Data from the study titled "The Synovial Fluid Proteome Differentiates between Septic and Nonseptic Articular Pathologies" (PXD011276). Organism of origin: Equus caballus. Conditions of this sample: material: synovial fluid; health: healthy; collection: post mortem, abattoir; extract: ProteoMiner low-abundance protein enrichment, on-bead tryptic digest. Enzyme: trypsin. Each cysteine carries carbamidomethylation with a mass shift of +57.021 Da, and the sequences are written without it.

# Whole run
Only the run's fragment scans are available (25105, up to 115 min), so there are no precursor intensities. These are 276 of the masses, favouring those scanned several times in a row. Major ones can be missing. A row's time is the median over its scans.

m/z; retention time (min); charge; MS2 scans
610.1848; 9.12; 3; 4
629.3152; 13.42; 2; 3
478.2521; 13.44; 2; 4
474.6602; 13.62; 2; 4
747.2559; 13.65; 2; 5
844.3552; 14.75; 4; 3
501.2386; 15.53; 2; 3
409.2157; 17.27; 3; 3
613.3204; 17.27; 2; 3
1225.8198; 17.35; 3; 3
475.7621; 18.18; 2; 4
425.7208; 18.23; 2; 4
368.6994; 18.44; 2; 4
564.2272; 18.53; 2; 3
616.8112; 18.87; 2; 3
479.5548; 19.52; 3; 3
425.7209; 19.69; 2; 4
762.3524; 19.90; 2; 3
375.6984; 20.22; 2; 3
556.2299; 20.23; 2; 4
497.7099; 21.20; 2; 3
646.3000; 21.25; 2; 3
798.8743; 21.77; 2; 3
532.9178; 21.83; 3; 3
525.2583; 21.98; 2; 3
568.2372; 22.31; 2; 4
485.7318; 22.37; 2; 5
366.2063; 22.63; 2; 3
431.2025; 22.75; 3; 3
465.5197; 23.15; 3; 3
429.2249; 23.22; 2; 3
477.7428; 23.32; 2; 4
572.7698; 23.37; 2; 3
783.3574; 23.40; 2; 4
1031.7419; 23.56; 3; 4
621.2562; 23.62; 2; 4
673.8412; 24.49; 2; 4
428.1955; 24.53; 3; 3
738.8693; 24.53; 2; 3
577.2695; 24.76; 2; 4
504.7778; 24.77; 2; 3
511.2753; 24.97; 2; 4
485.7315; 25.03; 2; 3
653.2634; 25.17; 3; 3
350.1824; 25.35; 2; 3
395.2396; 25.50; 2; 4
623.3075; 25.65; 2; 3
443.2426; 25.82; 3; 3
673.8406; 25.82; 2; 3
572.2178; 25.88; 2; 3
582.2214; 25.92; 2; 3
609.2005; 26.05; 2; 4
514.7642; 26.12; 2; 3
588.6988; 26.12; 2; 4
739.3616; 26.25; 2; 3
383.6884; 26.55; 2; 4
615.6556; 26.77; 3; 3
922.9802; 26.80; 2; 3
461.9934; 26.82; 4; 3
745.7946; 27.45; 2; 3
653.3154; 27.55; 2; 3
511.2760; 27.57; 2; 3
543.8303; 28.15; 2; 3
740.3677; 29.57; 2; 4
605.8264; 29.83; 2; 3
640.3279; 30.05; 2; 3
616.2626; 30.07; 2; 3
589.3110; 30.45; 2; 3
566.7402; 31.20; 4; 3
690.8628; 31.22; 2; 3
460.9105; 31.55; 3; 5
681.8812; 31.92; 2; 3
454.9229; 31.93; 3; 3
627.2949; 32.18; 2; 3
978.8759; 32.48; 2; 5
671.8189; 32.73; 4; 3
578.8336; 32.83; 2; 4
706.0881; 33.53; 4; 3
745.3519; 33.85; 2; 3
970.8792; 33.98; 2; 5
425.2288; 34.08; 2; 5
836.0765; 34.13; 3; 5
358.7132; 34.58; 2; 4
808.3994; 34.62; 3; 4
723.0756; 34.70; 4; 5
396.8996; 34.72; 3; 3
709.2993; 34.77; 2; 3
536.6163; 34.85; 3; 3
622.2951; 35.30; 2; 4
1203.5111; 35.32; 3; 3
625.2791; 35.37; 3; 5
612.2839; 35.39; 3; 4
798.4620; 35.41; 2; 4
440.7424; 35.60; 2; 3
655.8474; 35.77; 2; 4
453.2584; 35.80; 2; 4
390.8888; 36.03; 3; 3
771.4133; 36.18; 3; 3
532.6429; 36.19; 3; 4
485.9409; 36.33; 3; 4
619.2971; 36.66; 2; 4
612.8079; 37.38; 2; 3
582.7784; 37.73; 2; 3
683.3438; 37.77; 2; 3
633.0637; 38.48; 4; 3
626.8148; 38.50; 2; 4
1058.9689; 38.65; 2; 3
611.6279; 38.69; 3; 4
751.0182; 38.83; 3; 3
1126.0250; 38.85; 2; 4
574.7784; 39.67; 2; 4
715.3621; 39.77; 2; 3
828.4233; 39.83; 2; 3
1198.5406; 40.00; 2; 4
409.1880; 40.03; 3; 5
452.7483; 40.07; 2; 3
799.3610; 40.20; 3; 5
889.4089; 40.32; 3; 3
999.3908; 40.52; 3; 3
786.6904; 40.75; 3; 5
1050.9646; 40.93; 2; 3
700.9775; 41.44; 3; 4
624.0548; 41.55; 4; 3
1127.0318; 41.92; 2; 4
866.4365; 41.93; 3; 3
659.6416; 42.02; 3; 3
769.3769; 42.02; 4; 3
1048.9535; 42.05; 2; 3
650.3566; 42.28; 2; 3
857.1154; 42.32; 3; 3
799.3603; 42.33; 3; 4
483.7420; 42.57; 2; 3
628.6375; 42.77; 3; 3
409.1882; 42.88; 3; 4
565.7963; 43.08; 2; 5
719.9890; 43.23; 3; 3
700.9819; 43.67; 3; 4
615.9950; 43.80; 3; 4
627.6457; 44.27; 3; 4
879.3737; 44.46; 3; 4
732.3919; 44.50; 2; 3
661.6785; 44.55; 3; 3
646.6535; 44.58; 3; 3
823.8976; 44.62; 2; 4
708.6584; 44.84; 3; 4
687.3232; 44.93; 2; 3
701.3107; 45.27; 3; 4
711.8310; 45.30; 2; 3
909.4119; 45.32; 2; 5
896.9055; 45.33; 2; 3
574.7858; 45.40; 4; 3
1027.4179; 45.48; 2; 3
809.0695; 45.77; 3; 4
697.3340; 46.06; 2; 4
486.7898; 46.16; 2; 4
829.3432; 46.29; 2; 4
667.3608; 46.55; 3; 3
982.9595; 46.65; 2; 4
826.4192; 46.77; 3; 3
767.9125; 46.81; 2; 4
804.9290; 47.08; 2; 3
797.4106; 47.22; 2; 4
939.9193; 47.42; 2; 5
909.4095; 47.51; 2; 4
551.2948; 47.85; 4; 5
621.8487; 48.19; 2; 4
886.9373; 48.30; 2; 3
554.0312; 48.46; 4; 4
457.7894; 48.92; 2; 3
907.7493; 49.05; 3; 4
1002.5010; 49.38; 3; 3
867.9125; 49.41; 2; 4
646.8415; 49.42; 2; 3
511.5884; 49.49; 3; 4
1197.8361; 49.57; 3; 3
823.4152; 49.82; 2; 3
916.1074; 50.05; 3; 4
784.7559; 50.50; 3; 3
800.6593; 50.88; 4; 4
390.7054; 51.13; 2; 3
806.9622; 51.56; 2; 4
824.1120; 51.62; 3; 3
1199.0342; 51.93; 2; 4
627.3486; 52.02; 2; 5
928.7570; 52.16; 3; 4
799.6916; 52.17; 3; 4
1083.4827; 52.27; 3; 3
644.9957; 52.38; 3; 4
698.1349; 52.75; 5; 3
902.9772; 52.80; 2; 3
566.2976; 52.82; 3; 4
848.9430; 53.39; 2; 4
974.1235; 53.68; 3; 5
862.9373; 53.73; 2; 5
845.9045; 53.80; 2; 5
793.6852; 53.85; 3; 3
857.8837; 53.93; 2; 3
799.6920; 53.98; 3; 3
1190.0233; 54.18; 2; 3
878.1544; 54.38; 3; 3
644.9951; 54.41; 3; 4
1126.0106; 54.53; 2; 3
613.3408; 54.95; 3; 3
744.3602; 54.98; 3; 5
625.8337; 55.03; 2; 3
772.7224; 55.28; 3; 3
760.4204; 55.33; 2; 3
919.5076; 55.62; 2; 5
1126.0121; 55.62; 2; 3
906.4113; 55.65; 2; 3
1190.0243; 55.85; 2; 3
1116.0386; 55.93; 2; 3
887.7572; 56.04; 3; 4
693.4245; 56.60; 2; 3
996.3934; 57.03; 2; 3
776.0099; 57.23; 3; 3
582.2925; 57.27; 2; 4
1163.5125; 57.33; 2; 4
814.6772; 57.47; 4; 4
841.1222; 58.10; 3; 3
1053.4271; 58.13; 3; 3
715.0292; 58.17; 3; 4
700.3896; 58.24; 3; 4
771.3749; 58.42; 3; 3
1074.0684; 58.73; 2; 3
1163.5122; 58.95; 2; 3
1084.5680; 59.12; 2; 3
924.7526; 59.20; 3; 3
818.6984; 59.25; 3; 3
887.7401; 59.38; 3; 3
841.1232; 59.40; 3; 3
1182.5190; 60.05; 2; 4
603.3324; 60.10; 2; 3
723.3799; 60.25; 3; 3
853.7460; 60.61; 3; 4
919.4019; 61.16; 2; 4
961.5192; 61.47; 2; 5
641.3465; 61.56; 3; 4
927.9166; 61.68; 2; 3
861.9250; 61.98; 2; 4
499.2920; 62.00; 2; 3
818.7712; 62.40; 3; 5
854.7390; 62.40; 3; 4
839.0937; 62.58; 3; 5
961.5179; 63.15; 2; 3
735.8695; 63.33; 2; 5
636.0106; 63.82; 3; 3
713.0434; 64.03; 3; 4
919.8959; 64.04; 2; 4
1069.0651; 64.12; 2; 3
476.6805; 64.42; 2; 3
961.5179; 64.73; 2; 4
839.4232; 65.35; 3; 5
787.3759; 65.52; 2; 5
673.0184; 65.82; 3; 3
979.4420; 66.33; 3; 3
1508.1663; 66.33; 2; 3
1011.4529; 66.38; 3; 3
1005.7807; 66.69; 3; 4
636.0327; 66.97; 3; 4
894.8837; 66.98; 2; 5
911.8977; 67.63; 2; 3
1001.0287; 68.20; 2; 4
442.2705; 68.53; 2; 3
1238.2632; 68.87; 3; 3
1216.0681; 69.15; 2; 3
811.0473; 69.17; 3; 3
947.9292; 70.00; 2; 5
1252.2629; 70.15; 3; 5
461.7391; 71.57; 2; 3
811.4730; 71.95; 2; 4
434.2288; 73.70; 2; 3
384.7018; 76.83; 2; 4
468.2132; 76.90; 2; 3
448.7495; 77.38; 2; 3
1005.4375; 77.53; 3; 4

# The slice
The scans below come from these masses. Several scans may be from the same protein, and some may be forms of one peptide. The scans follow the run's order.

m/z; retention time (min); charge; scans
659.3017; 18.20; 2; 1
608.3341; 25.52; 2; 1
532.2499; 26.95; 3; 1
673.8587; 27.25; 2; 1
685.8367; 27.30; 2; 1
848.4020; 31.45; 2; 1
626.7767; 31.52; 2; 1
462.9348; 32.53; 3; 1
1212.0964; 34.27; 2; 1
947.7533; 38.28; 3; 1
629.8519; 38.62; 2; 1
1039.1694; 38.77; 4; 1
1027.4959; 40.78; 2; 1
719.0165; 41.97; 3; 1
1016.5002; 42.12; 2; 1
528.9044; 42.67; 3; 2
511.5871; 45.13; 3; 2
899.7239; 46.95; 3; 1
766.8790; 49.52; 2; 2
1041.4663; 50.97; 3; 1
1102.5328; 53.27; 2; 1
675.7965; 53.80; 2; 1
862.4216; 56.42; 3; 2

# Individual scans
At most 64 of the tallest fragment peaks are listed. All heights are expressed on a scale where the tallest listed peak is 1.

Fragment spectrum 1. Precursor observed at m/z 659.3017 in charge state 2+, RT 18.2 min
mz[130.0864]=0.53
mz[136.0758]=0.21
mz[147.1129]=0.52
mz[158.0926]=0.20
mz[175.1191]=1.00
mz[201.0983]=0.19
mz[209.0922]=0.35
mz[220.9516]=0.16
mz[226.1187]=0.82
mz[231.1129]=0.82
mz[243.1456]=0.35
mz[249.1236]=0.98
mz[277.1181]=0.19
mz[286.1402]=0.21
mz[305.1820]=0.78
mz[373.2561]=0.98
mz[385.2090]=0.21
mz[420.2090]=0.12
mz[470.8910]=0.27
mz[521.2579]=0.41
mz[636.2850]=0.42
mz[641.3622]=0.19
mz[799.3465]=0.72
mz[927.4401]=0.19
ID: EFNKYDTDGTK - 99%
Source protein: Actin-related protein 3B-like protein (K9K2D8)
Assigned peaks: y1-NH3 = 130.0864; Imm-Y = 136.0758; y1 = 147.1129; int. NK = 243.1456; a2 = 249.1236; b2 = 277.1181; y3 = 305.1820; y4 = 420.2090; y5 = 521.2579; y6 = 636.2850; y7 = 799.3465; y8 = 927.4401

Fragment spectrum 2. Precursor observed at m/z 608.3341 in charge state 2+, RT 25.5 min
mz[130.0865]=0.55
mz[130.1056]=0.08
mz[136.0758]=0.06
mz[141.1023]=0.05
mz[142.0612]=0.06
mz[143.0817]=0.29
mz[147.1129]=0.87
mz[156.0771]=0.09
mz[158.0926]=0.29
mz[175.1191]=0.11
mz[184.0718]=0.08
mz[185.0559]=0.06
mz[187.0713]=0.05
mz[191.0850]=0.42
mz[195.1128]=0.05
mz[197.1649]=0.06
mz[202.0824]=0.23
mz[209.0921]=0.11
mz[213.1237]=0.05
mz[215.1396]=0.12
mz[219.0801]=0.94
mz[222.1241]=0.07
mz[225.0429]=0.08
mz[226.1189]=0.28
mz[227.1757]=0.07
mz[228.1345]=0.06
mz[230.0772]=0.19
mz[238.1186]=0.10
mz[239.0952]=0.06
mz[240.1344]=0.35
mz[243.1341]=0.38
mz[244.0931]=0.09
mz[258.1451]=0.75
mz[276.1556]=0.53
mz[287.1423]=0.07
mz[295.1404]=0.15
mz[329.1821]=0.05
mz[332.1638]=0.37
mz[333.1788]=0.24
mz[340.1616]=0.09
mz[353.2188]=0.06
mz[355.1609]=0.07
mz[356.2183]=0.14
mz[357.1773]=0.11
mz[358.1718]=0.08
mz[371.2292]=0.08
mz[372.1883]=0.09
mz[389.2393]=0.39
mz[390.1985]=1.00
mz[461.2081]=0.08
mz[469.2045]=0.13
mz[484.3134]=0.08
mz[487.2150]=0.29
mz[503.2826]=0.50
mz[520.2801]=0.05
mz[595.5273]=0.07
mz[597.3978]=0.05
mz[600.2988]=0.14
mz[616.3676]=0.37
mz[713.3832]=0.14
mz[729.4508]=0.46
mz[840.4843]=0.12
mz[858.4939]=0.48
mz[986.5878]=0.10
ID: KNEDLLNEIK - 80%; alternatively KNEDLLNIEK - 20%
Source protein: Coiled-coil serine rich protein 2 (CCSER2, F7DKB6), if the peptide is right
Assigned peaks for the leading candidate: y1-NH3 = 130.0865; y1 = 147.1129; b2-NH3 = 226.1189; b3-NH3 = 355.1609; int. LNE = 357.1773; y3-H2O = 371.2292; b3 = 372.1883; y3 = 389.2393; b4-H2O = 469.2045; b4 = 487.2150; y4 = 503.2826; b5 = 600.2988; y5 = 616.3676; b6 = 713.3832; y6 = 729.4508

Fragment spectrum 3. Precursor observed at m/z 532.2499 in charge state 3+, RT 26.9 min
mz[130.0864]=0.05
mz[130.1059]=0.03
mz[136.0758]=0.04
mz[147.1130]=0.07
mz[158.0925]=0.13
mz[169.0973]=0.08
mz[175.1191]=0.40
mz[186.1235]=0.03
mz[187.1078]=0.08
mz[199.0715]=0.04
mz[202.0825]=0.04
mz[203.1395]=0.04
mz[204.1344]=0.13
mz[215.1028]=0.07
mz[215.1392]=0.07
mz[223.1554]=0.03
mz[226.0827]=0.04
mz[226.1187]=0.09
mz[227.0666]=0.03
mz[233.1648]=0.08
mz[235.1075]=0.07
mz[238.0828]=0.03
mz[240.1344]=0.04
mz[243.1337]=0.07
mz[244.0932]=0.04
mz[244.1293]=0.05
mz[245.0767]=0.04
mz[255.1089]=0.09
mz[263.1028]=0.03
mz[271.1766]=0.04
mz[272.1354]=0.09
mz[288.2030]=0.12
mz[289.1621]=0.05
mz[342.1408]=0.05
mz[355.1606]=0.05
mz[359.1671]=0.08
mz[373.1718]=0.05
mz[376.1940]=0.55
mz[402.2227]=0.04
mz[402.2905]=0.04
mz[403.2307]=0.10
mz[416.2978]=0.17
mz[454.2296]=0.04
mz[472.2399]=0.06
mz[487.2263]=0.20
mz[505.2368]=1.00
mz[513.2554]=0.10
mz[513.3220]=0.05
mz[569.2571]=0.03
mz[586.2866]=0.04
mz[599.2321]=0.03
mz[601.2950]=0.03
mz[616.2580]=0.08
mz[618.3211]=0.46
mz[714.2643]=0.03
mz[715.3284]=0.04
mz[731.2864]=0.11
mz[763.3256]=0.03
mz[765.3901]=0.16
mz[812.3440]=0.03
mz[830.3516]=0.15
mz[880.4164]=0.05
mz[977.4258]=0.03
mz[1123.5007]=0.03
ID: VDKENEDFLESNR - 99%
Source protein: Ceruloplasmin (CP, F6PQ46)
Assigned peaks: y1-NH3 = 158.0925; y1 = 175.1191; a2 = 187.1078; int. SN = 202.0825; b2 = 215.1028; int. LE-CO = 215.1392; int. EN-H2O = 226.0827; int. ED-H2O = 227.0666; int. DF-CO = 235.1075; int. LE = 243.1337; int. EN = 244.0932; int. DK = 244.1293; int. ED = 245.0767; int. DF = 263.1028; y2-NH3 = 272.1354; y2 = 289.1621; int. DKE-H2O = 355.1606; y3-NH3 = 359.1671; int. DKE = 373.1718; y3 = 376.1940; b4-H2O = 454.2296; b4 = 472.2399; y4-H2O = 487.2263; y4 = 505.2368; b5-NH3 = 569.2571; b5 = 586.2866; y5-NH3 = 601.2950; y5 = 618.3211; b6 = 715.3284; y6 = 765.3901; b7-H2O = 812.3440; b7 = 830.3516; y7 = 880.4164; b8 = 977.4258; y9 = 1123.5007

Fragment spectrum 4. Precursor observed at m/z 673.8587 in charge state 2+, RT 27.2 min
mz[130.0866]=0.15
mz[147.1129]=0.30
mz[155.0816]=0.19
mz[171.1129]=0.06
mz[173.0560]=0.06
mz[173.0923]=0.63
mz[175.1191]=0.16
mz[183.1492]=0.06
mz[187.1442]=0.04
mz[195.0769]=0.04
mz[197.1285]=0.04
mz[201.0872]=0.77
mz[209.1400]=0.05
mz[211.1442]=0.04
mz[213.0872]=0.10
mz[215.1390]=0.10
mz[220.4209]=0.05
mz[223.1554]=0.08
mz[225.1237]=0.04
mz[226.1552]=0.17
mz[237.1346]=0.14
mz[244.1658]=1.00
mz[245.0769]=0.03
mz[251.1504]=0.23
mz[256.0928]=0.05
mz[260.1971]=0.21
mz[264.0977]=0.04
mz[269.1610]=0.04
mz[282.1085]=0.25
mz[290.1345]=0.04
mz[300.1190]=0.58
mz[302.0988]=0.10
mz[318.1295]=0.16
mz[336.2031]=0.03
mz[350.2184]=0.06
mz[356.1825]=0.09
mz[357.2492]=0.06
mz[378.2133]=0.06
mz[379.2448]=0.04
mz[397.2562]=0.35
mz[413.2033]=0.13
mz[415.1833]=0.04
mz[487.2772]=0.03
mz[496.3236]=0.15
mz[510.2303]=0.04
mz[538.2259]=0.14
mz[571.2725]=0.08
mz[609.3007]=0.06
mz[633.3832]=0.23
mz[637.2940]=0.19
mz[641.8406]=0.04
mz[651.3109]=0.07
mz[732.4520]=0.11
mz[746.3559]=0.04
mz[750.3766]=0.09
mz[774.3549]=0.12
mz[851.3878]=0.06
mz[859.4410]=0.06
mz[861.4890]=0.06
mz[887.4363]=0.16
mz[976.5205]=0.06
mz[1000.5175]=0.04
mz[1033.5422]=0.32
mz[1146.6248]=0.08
ID: AEIGDEVHVHLK - 99%
Source protein: Ceruloplasmin (CP, F6PQ46)
Assigned peaks: y1-NH3 = 130.0866; y1 = 147.1129; a2 = 173.0923; b2 = 201.0872; y2 = 260.1971; int. GDE = 302.0988; int. VHV = 336.2031; int. VHL = 350.2184; y3-H2O = 379.2448; y3 = 397.2562; int. EIGD = 415.1833; int. HVHL = 487.2772; y4 = 496.3236; y5 = 633.3832; y6 = 732.4520; b8 = 851.3878; y7 = 861.4890; y8 = 976.5205; y9 = 1033.5422; y10 = 1146.6248

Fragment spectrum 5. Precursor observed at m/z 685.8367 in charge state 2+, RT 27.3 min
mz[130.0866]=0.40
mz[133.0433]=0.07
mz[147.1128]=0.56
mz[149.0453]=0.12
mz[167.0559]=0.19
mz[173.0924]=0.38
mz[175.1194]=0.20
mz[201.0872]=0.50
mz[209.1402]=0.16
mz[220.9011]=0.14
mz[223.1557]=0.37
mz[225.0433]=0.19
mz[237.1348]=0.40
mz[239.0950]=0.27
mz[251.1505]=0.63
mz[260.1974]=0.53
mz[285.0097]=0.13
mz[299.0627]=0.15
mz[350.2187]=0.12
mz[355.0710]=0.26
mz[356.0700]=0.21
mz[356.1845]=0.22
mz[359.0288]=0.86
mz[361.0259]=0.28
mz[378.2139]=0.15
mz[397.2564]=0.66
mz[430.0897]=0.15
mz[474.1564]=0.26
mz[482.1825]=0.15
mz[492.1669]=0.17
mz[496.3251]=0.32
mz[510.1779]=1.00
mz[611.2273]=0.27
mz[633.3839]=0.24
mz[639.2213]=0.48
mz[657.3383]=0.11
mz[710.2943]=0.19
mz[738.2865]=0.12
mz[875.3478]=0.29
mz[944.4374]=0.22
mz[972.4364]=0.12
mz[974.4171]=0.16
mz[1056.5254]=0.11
Compared with scan 4, this peptide measures about 23.96 Da heavier. Recurring here: scan 4's b2, y1, y2, y3, y4 and y5. Shifted by that mass: scan 4's b8 to 875.3478.
ID: AEIGDEVHVHLK + an aluminium ion in place of three protons (+23.958 Da) (site open) - 90%
Source protein: Ceruloplasmin (CP, F6PQ46)
Assigned peaks: y1-NH3 = 130.0866; y1 = 147.1128; a2 = 173.0924; b2 = 201.0872; int. VH-CO = 209.1402; int. HL-CO = 223.1557; int. VH = 237.1348; int. HL = 251.1505; y2 = 260.1974; int. VHL = 350.2187; y3 = 397.2564; a5 = 482.1825; b5-H2O = 492.1669; y4 = 496.3251; b5 = 510.1779; a6 = 611.2273; y5 = 633.3839; b6 = 639.2213; a7 = 710.2943; b7 = 738.2865; b8 = 875.3478; b9 = 974.4171

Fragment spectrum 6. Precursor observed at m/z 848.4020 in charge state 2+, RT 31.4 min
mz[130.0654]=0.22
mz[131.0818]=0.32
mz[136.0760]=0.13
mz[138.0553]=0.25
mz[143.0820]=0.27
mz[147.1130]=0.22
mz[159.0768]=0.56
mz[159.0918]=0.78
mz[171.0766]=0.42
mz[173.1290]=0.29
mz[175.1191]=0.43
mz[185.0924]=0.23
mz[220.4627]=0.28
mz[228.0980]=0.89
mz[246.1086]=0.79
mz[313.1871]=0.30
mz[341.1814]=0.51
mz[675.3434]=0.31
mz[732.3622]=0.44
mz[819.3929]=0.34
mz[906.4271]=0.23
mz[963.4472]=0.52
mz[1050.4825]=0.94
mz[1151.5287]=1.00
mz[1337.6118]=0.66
ID: SASIWTSGSSGPGSASTR - 99%
Source protein: Fibrinogen alpha chain (FGA, A0A3Q2HTG2)
Assigned peaks: a2 = 131.0818; b2 = 159.0768; Imm-W = 159.0918; y1 = 175.1191; b3-H2O = 228.0980; b3 = 246.1086; b4-H2O = 341.1814; y7 = 675.3434; y8 = 732.3622; y9 = 819.3929; y10 = 906.4271; y11 = 963.4472; y12 = 1050.4825; y13 = 1151.5287; y14 = 1337.6118

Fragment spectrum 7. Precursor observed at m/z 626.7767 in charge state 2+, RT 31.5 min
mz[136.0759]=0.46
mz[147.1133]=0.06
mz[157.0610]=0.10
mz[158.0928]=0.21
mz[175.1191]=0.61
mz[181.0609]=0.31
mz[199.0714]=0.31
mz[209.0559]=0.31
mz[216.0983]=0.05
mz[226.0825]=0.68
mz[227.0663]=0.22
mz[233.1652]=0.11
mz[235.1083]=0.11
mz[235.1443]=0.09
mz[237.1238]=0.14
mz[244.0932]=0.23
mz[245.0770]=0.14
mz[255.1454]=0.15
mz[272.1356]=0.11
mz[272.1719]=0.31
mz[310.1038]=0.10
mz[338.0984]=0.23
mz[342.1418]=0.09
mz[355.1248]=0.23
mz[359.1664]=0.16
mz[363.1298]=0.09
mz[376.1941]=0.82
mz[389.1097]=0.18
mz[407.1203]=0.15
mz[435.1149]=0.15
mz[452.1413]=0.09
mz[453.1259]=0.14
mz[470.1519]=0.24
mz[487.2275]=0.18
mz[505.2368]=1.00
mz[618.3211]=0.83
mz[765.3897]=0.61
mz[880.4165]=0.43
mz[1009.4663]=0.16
Against scan 3, this peptide measures about 342.19 Da lighter. The peaks in common include scan 3's y1, y3, y4, y5, y6 and y7. Shifted by that mass: that scan's b5 to 244.0932 (b2 here).
ID: ENEDFLESNR - 99%
Source protein: Ceruloplasmin (CP, F6PQ46)
Assigned peaks: y1-NH3 = 158.0928; y1 = 175.1191; a2 = 216.0983; b2-H2O = 226.0825; b2-NH3 = 227.0663; b2 = 244.0932; int. ED = 245.0770; y2-NH3 = 272.1356; b3-H2O = 355.1248; y3-NH3 = 359.1664; y3 = 376.1941; b4-H2O = 470.1519; y4-H2O = 487.2275; y4 = 505.2368; y5 = 618.3211; y6 = 765.3897; y7 = 880.4165; y8 = 1009.4663

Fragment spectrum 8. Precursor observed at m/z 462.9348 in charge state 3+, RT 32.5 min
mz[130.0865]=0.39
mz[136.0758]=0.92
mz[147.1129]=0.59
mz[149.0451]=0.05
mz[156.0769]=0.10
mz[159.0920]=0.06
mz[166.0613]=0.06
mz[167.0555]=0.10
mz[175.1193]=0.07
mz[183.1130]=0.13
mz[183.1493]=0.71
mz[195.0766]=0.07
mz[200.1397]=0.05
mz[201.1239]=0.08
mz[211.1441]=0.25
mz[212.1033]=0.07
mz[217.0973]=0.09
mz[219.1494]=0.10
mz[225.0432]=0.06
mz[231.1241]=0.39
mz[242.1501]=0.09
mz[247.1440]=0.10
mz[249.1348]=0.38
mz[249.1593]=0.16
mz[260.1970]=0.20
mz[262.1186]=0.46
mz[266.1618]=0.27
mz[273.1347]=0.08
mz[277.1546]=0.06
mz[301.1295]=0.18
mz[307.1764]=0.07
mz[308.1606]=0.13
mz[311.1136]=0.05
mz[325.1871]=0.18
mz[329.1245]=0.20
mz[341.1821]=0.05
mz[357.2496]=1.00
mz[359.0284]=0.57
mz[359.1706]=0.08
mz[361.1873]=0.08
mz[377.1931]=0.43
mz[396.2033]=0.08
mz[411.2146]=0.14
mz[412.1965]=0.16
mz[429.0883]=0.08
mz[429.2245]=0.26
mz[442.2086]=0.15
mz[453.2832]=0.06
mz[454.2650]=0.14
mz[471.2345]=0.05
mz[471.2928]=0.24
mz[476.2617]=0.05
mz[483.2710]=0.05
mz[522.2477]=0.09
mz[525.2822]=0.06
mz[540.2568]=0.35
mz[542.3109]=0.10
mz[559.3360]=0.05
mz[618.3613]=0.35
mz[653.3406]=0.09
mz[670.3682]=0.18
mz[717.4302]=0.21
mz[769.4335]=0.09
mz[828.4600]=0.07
ID: KHYLQVFNPIK - 99%
Source protein: Ceruloplasmin (CP, F6PQ46)
Assigned peaks: y1-NH3 = 130.0865; Imm-Y = 136.0758; y1 = 147.1129; int. PI-CO = 183.1493; int. PI = 211.1441; int. NP = 212.1033; int. VF-CO = 219.1494; int. LQ = 242.1501; int. VF = 247.1440; b2-NH3 = 249.1348; int. YL-CO = 249.1593; y2 = 260.1970; int. FN = 262.1186; b2 = 266.1618; int. HY-CO = 273.1347; int. YL = 277.1546; int. HY = 301.1295; int. NPI = 325.1871; y3 = 357.2496; int. FNP = 359.1706; int. VFN = 361.1873; b3-H2O = 411.2146; b3-NH3 = 412.1965; b3 = 429.2245; y4-H2O = 453.2832; y4-NH3 = 454.2650; y4 = 471.2928; b4-NH3 = 525.2822; b4 = 542.3109; y5 = 618.3613; b5-NH3 = 653.3406; b5 = 670.3682; y6 = 717.4302; b6 = 769.4335; y7-NH3 = 828.4600

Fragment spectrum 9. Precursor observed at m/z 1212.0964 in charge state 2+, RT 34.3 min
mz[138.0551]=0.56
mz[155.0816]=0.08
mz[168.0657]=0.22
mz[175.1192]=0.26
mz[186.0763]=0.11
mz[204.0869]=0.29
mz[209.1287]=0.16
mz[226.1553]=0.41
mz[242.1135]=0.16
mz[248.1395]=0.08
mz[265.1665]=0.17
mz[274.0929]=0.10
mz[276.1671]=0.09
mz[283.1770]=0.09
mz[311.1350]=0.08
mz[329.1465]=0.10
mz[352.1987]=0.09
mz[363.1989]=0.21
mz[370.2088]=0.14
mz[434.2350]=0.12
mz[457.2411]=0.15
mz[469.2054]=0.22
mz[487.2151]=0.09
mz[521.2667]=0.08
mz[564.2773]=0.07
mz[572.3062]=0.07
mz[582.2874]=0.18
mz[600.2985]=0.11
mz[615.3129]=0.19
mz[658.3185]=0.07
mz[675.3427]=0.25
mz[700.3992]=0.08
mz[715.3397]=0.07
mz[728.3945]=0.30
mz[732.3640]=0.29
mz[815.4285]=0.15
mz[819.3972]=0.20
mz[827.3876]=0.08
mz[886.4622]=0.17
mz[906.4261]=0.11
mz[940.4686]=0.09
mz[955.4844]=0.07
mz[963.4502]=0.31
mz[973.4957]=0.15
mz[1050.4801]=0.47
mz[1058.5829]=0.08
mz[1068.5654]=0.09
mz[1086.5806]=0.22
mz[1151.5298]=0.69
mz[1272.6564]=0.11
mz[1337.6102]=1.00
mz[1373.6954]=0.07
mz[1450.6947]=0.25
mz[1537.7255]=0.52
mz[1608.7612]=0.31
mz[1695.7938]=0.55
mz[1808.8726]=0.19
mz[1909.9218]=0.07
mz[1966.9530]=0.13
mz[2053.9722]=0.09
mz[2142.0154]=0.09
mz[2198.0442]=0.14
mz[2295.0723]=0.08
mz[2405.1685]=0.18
Compared with scan 6, this peptide measures about 727.39 Da heavier. Shared peaks include that scan's y7, y8, y9, y10, y11, y12, y13 and y14. Shifted by that mass: scan 6's b2 to 886.4622 (b10 here), b3 to 973.4957 (b11 here).
ID: KPGSSGTLSASIWTSGSSGPGSASTR - 99%
Source protein: Fibrinogen alpha chain (FGA, A0A3Q2HTG2)
Assigned peaks: int. PG = 155.0816; y1 = 175.1192; b2-NH3 = 209.1287; b2 = 226.1553; int. PGS = 242.1135; b3-H2O = 265.1665; y2 = 276.1671; b3 = 283.1770; int. PGSS = 329.1465; b4-H2O = 352.1987; y3 = 363.1989; b4 = 370.2088; y4 = 434.2350; b5 = 457.2411; int. PGSSGT = 487.2151; y5 = 521.2667; b7 = 615.3129; y7-NH3 = 658.3185; y7 = 675.3427; a8 = 700.3992; y8-NH3 = 715.3397; b8 = 728.3945; y8 = 732.3640; b9 = 815.4285; y9 = 819.3972; b10 = 886.4622; y10 = 906.4261; y11 = 963.4502; b11 = 973.4957; y12 = 1050.4801; a12 = 1058.5829; b12-H2O = 1068.5654; b12 = 1086.5806; y13 = 1151.5298; b13 = 1272.6564; y14 = 1337.6102; b14 = 1373.6954; y15 = 1450.6947; y16 = 1537.7255; y17 = 1608.7612; y18 = 1695.7938; y19 = 1808.8726; y20 = 1909.9218; y21 = 1966.9530; y22 = 2053.9722; y24 = 2198.0442; y25 = 2295.0723

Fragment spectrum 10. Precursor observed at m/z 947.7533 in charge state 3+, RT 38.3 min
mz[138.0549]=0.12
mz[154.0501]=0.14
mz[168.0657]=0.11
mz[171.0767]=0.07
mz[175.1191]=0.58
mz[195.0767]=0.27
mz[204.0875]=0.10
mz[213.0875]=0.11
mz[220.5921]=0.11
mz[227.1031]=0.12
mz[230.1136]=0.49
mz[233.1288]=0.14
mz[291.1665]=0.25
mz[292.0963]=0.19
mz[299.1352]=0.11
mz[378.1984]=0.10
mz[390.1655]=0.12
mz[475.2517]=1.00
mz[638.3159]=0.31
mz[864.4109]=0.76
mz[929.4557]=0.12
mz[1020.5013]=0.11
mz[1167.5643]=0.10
ID: TQSM(ox)GLGSDGFTDSHHFGVPEYPSSGK - 90%
Source protein: Fibrinogen alpha chain (FGA, A0A3Q2HTG2)
Assigned peaks: b2-NH3 = 213.0875; int. PE = 227.1031; b2 = 230.1136; y3 = 291.1665; int. SM(ox)G = 292.0963; b3-H2O = 299.1352; y4 = 378.1984; int. PEY = 390.1655; y5 = 475.2517; y6 = 638.3159; y8 = 864.4109; y10 = 1020.5013; y11 = 1167.5643

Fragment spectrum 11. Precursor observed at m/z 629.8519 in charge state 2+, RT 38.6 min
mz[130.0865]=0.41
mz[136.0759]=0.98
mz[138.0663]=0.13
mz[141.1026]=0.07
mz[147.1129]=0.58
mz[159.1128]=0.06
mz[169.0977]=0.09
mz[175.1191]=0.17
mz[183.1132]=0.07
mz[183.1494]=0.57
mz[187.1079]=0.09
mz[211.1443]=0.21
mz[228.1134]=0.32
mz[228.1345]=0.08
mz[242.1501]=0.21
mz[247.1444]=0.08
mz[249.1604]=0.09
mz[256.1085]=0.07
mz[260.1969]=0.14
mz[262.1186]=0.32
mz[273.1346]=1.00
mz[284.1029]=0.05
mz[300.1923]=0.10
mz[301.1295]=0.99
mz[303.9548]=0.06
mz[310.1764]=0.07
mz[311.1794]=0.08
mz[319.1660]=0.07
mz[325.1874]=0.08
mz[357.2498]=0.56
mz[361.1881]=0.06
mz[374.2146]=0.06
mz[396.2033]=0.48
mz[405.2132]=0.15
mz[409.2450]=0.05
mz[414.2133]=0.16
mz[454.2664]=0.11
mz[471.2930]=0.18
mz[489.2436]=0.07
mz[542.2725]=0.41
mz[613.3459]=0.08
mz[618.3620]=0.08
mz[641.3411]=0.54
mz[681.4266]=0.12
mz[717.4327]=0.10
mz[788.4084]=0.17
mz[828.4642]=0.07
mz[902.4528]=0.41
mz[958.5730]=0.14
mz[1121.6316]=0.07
Compared with scan 8, the neutral mass is about 128.09 Da lighter. Shared peaks include scan 8's y1, y2, y3, y4, y5 and y6. Shifted by that mass: that scan's b3 to 301.1295 (b2 here), b4 to 414.2133 (b3 here), b5 to 542.2725 (b4 here), b6 to 641.3411 (b5 here).
ID: HYLQVFNPIK - 99%
Source protein: Ceruloplasmin (CP, F6PQ46)
Assigned peaks: y1-NH3 = 130.0865; Imm-Y = 136.0759; y1 = 147.1129; int. PI-CO = 183.1494; int. PI = 211.1443; int. QV = 228.1345; int. LQ = 242.1501; int. VF = 247.1444; y2 = 260.1969; int. FN = 262.1186; a2 = 273.1346; b2 = 301.1295; int. NPI = 325.1874; y3 = 357.2498; int. VFN = 361.1881; b3-H2O = 396.2033; int. YLQ = 405.2132; b3 = 414.2133; y4-NH3 = 454.2664; y4 = 471.2930; int. QVFN = 489.2436; b4 = 542.2725; a5 = 613.3459; y5 = 618.3620; b5 = 641.3411; y6 = 717.4327; b6 = 788.4084; y7-NH3 = 828.4642; b7 = 902.4528; y8 = 958.5730; y9 = 1121.6316

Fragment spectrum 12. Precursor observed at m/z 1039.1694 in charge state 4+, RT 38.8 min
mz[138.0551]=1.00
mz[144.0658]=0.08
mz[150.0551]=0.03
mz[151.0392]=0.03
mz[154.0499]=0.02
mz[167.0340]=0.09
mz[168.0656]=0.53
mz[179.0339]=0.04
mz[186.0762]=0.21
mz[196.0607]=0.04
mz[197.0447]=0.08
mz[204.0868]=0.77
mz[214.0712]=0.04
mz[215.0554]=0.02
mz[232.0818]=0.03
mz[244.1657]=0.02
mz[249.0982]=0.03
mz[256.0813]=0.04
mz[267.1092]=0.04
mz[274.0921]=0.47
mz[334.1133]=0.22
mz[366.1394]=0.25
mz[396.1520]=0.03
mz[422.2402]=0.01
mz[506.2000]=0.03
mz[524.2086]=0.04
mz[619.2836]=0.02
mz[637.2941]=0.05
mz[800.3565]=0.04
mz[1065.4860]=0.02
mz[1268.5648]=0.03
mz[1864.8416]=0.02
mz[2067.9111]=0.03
ID: EHEGAIYPDNTTDFQK, glycosylated (about 2288 Da of glycan, composition uncertain), taking the precursor as the M+1 isotope peak - 90%
Source protein: Ceruloplasmin (CP, F6PQ46)
Assigned peaks: oxonium HexNAc fragment = 138.0551; oxonium HexNAc fragment = 144.0658; oxonium HexNAc-2H2O = 168.0656; oxonium HexNAc-H2O = 186.0762; oxonium HexNAc = 204.0868; b2-H2O = 249.0982; b2 = 267.1092; oxonium NeuAc-H2O = 274.0921; oxonium HexHexNAc = 366.1394; b3 = 396.1520; y3 = 422.2402; b5-H2O = 506.2000; b5 = 524.2086; b6-H2O = 619.2836; b6 = 637.2941; b7 = 800.3565; y9 = 1065.4860; Y0 = 1864.8416; Y1 = 2067.9111

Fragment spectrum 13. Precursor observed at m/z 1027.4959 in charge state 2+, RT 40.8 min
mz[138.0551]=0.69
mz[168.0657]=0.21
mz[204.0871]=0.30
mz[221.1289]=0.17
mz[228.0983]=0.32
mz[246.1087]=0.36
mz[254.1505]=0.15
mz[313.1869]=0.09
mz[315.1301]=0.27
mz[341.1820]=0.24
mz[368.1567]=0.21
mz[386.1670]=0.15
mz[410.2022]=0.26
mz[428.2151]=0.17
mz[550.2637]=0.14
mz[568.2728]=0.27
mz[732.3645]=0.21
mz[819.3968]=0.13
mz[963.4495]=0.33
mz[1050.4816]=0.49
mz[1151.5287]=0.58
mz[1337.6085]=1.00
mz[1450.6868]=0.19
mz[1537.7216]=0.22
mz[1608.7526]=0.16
Against scan 6, this peptide measures about 358.19 Da heavier. Shared peaks include scan 6's y8, y9, y11, y12, y13 and y14.
ID: SGTLSASIWTSGSSGPGSASTR - 90%
Source protein: Fibrinogen alpha chain (FGA, A0A3Q2HTG2)
Assigned peaks: b3-H2O = 228.0983; b3 = 246.1087; b4-H2O = 341.1820; b5-H2O = 428.2151; y8 = 732.3645; y9 = 819.3968; y11 = 963.4495; y12 = 1050.4816; y13 = 1151.5287; y14 = 1337.6085; y15 = 1450.6868; y16 = 1537.7216; y17 = 1608.7526

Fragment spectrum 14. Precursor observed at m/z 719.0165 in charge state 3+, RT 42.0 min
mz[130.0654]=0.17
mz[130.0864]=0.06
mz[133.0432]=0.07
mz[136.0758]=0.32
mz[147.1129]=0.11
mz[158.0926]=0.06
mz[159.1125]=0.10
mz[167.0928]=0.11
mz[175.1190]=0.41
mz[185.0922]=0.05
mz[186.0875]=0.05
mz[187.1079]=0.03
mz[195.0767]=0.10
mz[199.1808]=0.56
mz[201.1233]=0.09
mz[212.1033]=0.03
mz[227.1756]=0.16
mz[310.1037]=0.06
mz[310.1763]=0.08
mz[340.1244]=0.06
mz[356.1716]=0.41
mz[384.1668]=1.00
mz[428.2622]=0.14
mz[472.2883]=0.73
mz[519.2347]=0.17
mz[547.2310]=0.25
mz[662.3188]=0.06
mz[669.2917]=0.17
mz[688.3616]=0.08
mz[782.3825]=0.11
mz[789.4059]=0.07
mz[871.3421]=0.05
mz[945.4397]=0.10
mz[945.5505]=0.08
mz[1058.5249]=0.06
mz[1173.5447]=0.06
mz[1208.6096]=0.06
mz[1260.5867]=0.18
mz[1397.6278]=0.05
ID: LISVDTEHSDIYLQN(-nh3)GPDR - 50%; alternatively LISVDTEHSDIYLQ(-nh3)NGPDR - 20%
Source protein: Ceruloplasmin (CP, F6PQ46), if the peptide is right
Assigned peaks for the leading candidate: Imm-Y = 136.0758; y1-NH3 = 158.0926; y1 = 175.1190; a2 = 199.1808; b2 = 227.1756; int. HSD = 340.1244; y6 = 669.2917; y7 = 782.3825; y8 = 945.4397; y9 = 1058.5249; y10 = 1173.5447; y11 = 1260.5867; y12 = 1397.6278

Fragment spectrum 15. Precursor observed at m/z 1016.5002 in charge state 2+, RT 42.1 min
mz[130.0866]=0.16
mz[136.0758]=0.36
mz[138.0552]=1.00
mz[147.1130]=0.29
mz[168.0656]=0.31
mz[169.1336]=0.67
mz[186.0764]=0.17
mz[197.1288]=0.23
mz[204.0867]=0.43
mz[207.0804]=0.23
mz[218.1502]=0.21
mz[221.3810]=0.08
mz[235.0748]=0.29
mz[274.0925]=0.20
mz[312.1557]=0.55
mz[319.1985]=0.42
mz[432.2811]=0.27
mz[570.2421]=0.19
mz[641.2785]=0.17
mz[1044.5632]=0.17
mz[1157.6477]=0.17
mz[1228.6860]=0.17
ID: M(ox)SPVDEEALQEQQVLTAK - 90%
Source protein: Angiotensinogen (AGT, F6W4R2)
Assigned peaks: y1-NH3 = 130.0866; y1 = 147.1130; a2 = 207.0804; y2 = 218.1502; b2 = 235.0748; int. PVD = 312.1557; y3 = 319.1985; y4 = 432.2811; int. PVDEE = 570.2421; int. PVDEEA = 641.2785; y9 = 1044.5632; y10 = 1157.6477; y11 = 1228.6860

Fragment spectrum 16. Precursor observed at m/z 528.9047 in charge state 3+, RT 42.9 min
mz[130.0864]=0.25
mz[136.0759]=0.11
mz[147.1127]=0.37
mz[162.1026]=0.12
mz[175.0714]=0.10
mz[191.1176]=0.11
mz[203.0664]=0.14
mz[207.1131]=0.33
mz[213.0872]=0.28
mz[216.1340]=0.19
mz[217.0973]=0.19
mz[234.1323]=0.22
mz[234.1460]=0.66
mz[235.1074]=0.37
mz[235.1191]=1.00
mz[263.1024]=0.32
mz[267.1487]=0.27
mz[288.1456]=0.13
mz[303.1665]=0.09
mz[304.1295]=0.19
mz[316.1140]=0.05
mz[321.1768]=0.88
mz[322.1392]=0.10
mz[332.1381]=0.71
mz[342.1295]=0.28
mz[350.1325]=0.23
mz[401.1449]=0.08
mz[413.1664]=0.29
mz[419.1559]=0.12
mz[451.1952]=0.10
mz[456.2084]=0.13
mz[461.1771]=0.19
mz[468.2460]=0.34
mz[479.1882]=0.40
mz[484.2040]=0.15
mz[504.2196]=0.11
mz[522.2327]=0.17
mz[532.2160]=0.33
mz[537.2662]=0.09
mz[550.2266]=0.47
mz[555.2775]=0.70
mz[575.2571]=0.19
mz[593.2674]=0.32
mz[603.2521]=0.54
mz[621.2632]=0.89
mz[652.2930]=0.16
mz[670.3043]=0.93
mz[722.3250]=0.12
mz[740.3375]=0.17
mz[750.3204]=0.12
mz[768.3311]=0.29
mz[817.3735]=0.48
ID: HPDEAAFFDSFSSK - 99%
Source protein: Fibrinogen alpha chain (FGA, A0A3Q2HTG2)
Assigned peaks: y1-NH3 = 130.0864; y1 = 147.1127; int. SS = 175.0714; int. DS = 203.0664; int. SF-CO = 207.1131; int. PD = 213.0872; y2-H2O = 216.1340; int. SF-H2O = 217.0973; y2 = 234.1460; int. SF = 235.1074; b2 = 235.1191; int. FD = 263.1024; y3-H2O = 303.1665; int. SFS-H2O = 304.1295; int. DEA = 316.1140; y3 = 321.1768; int. SFS = 322.1392; b3-H2O = 332.1381; int. PDE = 342.1295; int. FDS = 350.1325; int. PDEA = 413.1664; a4 = 451.1952; b4-H2O = 461.1771; y4 = 468.2460; b4 = 479.1882; int. PDEAA = 484.2040; a5 = 522.2327; b5-H2O = 532.2160; y5-H2O = 537.2662; b5 = 550.2266; y5 = 555.2775; a6 = 593.2674; b6-H2O = 603.2521; b6 = 621.2632; y6-H2O = 652.2930; y6 = 670.3043; a7 = 740.3375; b7-H2O = 750.3204; b7 = 768.3311; y7 = 817.3735

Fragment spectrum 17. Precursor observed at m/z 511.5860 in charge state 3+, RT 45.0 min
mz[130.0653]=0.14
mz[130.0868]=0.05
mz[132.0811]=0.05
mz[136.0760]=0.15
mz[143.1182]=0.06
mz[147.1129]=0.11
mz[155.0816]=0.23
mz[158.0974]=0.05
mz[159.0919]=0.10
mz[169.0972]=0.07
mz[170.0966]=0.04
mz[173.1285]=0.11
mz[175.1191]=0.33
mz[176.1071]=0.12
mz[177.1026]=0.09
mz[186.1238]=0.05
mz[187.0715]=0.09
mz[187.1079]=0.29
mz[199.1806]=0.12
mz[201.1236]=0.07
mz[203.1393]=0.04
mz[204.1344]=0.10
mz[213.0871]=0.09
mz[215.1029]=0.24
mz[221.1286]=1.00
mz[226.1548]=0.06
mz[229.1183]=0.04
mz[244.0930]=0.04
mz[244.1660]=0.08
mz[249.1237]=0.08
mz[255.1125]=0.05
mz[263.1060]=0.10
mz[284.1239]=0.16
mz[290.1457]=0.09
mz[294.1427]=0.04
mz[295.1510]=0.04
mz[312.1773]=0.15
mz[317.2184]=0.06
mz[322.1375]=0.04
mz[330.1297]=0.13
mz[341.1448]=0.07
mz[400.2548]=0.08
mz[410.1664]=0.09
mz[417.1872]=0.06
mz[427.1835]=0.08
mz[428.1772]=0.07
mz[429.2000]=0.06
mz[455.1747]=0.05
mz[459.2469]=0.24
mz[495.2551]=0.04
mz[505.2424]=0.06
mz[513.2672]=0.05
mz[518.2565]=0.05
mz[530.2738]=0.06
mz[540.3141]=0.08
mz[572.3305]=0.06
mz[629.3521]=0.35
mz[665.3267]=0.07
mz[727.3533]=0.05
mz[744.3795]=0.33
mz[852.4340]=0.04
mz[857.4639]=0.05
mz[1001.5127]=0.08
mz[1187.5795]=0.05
ID: TFPGEGSLDGLFHR - 99%
Source protein: Fibrinogen alpha chain (FGA, A0A3Q2HTG2)
Assigned peaks: y1 = 175.1191; a2 = 221.1286; int. GEG = 244.0930; b2 = 249.1237; int. PGE = 284.1239; y2-NH3 = 295.1510; y2 = 312.1773; int. PGEG = 341.1448; int. PGEGS = 428.1772; y3 = 459.2469; y4 = 572.3305; y5 = 629.3521; y6-NH3 = 727.3533; y6 = 744.3795; y7 = 857.4639; y9 = 1001.5127; y11 = 1187.5795

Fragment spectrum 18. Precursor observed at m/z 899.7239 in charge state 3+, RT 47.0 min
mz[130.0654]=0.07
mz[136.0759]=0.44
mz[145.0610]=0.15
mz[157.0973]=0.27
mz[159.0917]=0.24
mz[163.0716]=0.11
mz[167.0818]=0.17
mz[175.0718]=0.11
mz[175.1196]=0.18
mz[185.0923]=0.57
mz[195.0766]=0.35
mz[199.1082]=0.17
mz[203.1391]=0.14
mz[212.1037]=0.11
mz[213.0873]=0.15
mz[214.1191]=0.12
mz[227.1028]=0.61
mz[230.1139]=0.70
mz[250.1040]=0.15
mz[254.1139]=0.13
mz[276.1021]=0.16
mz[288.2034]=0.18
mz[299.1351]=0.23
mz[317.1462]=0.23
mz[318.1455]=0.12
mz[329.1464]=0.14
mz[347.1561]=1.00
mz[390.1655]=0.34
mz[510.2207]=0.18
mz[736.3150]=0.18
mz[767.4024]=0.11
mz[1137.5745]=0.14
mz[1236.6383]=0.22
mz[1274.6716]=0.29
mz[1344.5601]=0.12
ID: TQSMGLGSDGFTDSHHFGVPEYPSSG - 90%
Source protein: Fibrinogen alpha chain (FGA, A0A3Q2HTG2)
Assigned peaks: Imm-Y = 136.0759; y2-H2O = 145.0610; int. GV = 157.0973; y2 = 163.0716; int. PS-H2O = 167.0818; int. SS = 175.0718; int. PS = 185.0923; int. PE-CO = 199.1082; b2-H2O = 212.1037; b2-NH3 = 213.0873; int. PE = 227.1028; b2 = 230.1139; y3 = 250.1040; int. SMG = 276.1021; b3-H2O = 299.1351; b3 = 317.1462; y4-H2O = 329.1464; y4 = 347.1561; int. PEY = 390.1655; y5 = 510.2207; y7 = 736.3150

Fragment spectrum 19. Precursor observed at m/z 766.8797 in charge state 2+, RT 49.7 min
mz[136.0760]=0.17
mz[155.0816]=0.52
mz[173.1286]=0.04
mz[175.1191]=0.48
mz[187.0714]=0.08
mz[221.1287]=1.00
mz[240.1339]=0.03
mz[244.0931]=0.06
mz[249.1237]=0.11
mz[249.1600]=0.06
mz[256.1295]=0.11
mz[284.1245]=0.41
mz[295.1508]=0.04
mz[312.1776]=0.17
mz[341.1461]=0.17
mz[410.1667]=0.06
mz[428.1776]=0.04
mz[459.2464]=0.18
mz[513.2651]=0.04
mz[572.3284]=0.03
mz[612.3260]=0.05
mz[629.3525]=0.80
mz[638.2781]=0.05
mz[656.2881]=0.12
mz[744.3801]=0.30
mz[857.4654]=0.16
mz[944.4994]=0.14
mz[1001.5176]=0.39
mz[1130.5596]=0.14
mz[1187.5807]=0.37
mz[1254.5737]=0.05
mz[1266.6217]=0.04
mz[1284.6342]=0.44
Same neutral mass as scan 17, at another charge, but 5 min later. Recurring here: that scan's y2, y3, y4, y5, y6, y7, y9 and y11.
ID: TFPGEGSLDGLFHR - 99%
Source protein: Fibrinogen alpha chain (FGA, A0A3Q2HTG2)
Assigned peaks: int. PG = 155.0816; y1 = 175.1191; int. GE = 187.0714; a2 = 221.1287; int. GEG = 244.0931; b2 = 249.1237; int. PGE = 284.1245; y2-NH3 = 295.1508; y2 = 312.1776; int. PGEG = 341.1461; int. PGEGS = 428.1776; y3 = 459.2464; y4 = 572.3284; y5-NH3 = 612.3260; y5 = 629.3525; y6 = 744.3801; y7 = 857.4654; y8 = 944.4994; y9 = 1001.5176; y10 = 1130.5596; y11 = 1187.5807; y12-H2O = 1266.6217; y12 = 1284.6342

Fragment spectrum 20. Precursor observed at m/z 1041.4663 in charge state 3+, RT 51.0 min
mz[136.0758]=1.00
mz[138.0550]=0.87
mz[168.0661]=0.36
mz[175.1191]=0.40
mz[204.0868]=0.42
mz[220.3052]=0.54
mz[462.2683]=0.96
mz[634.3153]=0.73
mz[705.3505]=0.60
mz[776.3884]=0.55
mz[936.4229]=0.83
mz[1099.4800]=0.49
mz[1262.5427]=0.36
ID: SGNTATLTISGVQAEDEADYYCAAGDSSLR - 90%
Source protein: a variant or close relative of Immmunoglobulin lambda light chain variable region (IGL, A0A0A1E6K4)
Assigned peaks: Imm-Y = 136.0758; y1 = 175.1191; y4 = 462.2683; y6 = 634.3153; y7 = 705.3505; y8 = 776.3884; y9 = 936.4229; y10 = 1099.4800; y11 = 1262.5427

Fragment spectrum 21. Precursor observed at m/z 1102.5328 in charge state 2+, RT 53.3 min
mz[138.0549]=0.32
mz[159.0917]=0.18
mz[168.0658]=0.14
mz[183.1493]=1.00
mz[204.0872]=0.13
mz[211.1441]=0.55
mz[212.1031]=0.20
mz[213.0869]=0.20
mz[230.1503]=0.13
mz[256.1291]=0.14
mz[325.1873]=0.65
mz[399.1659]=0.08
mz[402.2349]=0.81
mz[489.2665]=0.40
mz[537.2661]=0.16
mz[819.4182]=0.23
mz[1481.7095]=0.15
ID: PINPDWGTFEEVSGSVSPGTK - 90%
Source protein: Fibrinogen alpha chain (FGA, A0A3Q2HTG2)
Assigned peaks: Imm-W = 159.0917; a2 = 183.1493; b2 = 211.1441; int. NP = 212.1031; int. PD = 213.0869; y2-H2O = 230.1503; int. PGT = 256.1291; b3 = 325.1873; int. PDW = 399.1659; y4 = 402.2349; y5 = 489.2665; b5 = 537.2661; y9 = 819.4182; y15 = 1481.7095

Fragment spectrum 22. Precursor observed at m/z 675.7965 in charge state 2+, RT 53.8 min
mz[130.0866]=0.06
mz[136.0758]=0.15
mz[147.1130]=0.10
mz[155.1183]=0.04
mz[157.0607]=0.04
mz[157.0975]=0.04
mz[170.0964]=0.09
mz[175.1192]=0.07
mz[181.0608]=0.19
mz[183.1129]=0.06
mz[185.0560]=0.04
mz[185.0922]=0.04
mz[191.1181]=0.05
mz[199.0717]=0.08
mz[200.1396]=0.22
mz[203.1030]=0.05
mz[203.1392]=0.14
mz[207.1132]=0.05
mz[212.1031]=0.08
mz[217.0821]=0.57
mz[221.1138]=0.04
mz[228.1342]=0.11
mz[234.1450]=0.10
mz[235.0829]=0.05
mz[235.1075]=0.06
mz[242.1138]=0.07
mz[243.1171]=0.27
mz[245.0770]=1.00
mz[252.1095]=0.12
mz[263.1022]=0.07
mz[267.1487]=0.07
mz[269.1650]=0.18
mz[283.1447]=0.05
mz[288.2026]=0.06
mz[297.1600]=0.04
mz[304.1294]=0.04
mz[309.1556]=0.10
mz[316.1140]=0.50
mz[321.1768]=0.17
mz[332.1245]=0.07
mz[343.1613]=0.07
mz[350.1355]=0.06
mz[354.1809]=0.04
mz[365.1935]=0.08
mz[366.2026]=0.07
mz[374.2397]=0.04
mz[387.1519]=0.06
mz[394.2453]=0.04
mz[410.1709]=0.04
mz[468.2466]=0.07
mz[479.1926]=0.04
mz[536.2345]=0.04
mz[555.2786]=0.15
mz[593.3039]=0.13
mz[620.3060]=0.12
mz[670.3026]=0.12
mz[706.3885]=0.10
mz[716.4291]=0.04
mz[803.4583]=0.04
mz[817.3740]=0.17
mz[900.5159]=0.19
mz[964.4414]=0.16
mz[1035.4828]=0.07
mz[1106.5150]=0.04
Relative to scan 16, the neutral mass is about 234.11 Da lighter. Recurring here: scan 16's y1, y2, y3, y4, y5, y6 and y7. Shifted by that mass: that scan's b4 to 245.0770 (b2 here), b5 to 316.1140 (b3 here), b6 to 387.1519 (b4 here).
ID: DEAAFFDSFSSK - 99%
Source protein: Fibrinogen alpha chain (FGA, A0A3Q2HTG2)
Assigned peaks: y1-NH3 = 130.0866; y1 = 147.1130; int. SF-CO = 207.1132; a2 = 217.0821; y2 = 234.1450; int. SF = 235.1075; b2 = 245.0770; int. FD = 263.1022; b3 = 316.1140; y3 = 321.1768; int. FDS-H2O = 332.1245; int. FDS = 350.1355; b4 = 387.1519; int. FFD = 410.1709; y4 = 468.2466; y5 = 555.2786; y6 = 670.3026; y7 = 817.3740; y8 = 964.4414; y9 = 1035.4828; y10 = 1106.5150

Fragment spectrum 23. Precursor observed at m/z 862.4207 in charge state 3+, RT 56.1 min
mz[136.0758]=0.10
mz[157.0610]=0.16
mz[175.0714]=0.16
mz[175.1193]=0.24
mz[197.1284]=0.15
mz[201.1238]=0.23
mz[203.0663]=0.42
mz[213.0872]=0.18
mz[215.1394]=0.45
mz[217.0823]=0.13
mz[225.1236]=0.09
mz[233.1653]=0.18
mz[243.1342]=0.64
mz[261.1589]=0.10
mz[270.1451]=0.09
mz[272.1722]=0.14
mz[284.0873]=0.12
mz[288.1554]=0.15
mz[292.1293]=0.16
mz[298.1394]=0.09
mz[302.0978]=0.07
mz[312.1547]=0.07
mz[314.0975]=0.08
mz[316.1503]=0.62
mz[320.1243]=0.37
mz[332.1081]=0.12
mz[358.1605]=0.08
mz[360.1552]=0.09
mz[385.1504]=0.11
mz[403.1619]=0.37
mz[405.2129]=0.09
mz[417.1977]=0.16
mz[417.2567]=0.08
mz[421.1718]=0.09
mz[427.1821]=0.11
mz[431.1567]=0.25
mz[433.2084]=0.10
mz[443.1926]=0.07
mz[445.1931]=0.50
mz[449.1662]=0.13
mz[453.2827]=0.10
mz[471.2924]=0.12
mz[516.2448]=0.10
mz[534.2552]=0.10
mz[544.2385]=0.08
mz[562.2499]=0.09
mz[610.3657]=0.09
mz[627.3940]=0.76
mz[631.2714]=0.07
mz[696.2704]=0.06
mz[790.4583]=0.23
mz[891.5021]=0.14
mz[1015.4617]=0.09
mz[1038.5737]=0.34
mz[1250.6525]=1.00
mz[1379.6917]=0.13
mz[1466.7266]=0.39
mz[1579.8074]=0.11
ID: no confident match
Part of the spectrum fits: SDIEIENGFISEPDFTYPLNKR, 3+, precursor 862.09. Ions: y1 = 175.1193; b2 = 203.0663; b3 = 316.1503; y3 = 417.2567; b4 = 445.1931; y5 = 627.3940; y6 = 790.4583; y7 = 891.5021; y8 = 1038.5737; y10 = 1250.6525; y11 = 1379.6917; y12 = 1466.7266; y13 = 1579.8074

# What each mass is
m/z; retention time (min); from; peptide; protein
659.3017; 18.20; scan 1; EFNKYDTDGTK; Actin-related protein 3B-like protein (K9K2D8)
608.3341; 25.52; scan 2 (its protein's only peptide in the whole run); KNEDLLNEIK (uncertain); CCSER2, if the peptide is right (rests on one peptide)
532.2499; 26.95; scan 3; VDKENEDFLESNR; Ceruloplasmin (F6PQ46)
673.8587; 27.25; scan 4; AEIGDEVHVHLK; Ceruloplasmin (F6PQ46)
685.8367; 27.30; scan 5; AEIGDEVHVHLK and an aluminium ion in place of three protons (+23.958 Da), position not fixed by the fragments; Ceruloplasmin (F6PQ46)
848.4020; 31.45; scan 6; SASIWTSGSSGPGSASTR; FGA
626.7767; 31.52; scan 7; ENEDFLESNR; Ceruloplasmin (F6PQ46)
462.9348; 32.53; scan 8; KHYLQVFNPIK; Ceruloplasmin (F6PQ46)
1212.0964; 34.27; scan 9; KPGSSGTLSASIWTSGSSGPGSASTR; FGA
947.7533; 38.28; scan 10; TQSM(ox)GLGSDGFTDSHHFGVPEYPSSGK; FGA
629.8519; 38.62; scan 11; HYLQVFNPIK; Ceruloplasmin (F6PQ46)
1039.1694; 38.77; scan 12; EHEGAIYPDNTTDFQK carrying about 2288 Da of N-glycan of unsettled composition, taking the precursor as the M+1 isotope peak; Ceruloplasmin (F6PQ46)
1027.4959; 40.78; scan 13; SGTLSASIWTSGSSGPGSASTR; FGA
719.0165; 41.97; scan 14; LISVDTEHSDIYLQN(-nh3)GPDR (uncertain); Ceruloplasmin (F6PQ46), if the peptide is right
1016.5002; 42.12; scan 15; M(ox)SPVDEEALQEQQVLTAK; AGT
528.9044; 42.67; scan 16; HPDEAAFFDSFSSK; FGA
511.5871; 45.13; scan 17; TFPGEGSLDGLFHR; FGA
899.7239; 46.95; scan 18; TQSMGLGSDGFTDSHHFGVPEYPSSG; FGA
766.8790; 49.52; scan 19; TFPGEGSLDGLFHR; FGA
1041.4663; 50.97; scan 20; SGNTATLTISGVQAEDEADYYCAAGDSSLR; a variant or close relative of IGL
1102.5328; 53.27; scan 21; PINPDWGTFEEVSGSVSPGTK; FGA
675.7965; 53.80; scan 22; DEAAFFDSFSSK; FGA
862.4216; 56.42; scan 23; unassigned; -

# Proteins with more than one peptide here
- Scans 3, 4, 5, 7, 8, 11 and 12: 6 peptides of Ceruloplasmin (CP, F6PQ46). These scans cover residues 98-109, 128-143, 245-257 and 900-910 of its 1066 residues. Scan 14 may belong here too.
- Scans 6, 9, 10, 13, 16, 17, 18, 19, 21 and 22: 9 peptides of Fibrinogen alpha chain (FGA, A0A3Q2HTG2). These scans cover residues 386-411, 511-531 and 608-662 of its 733 residues.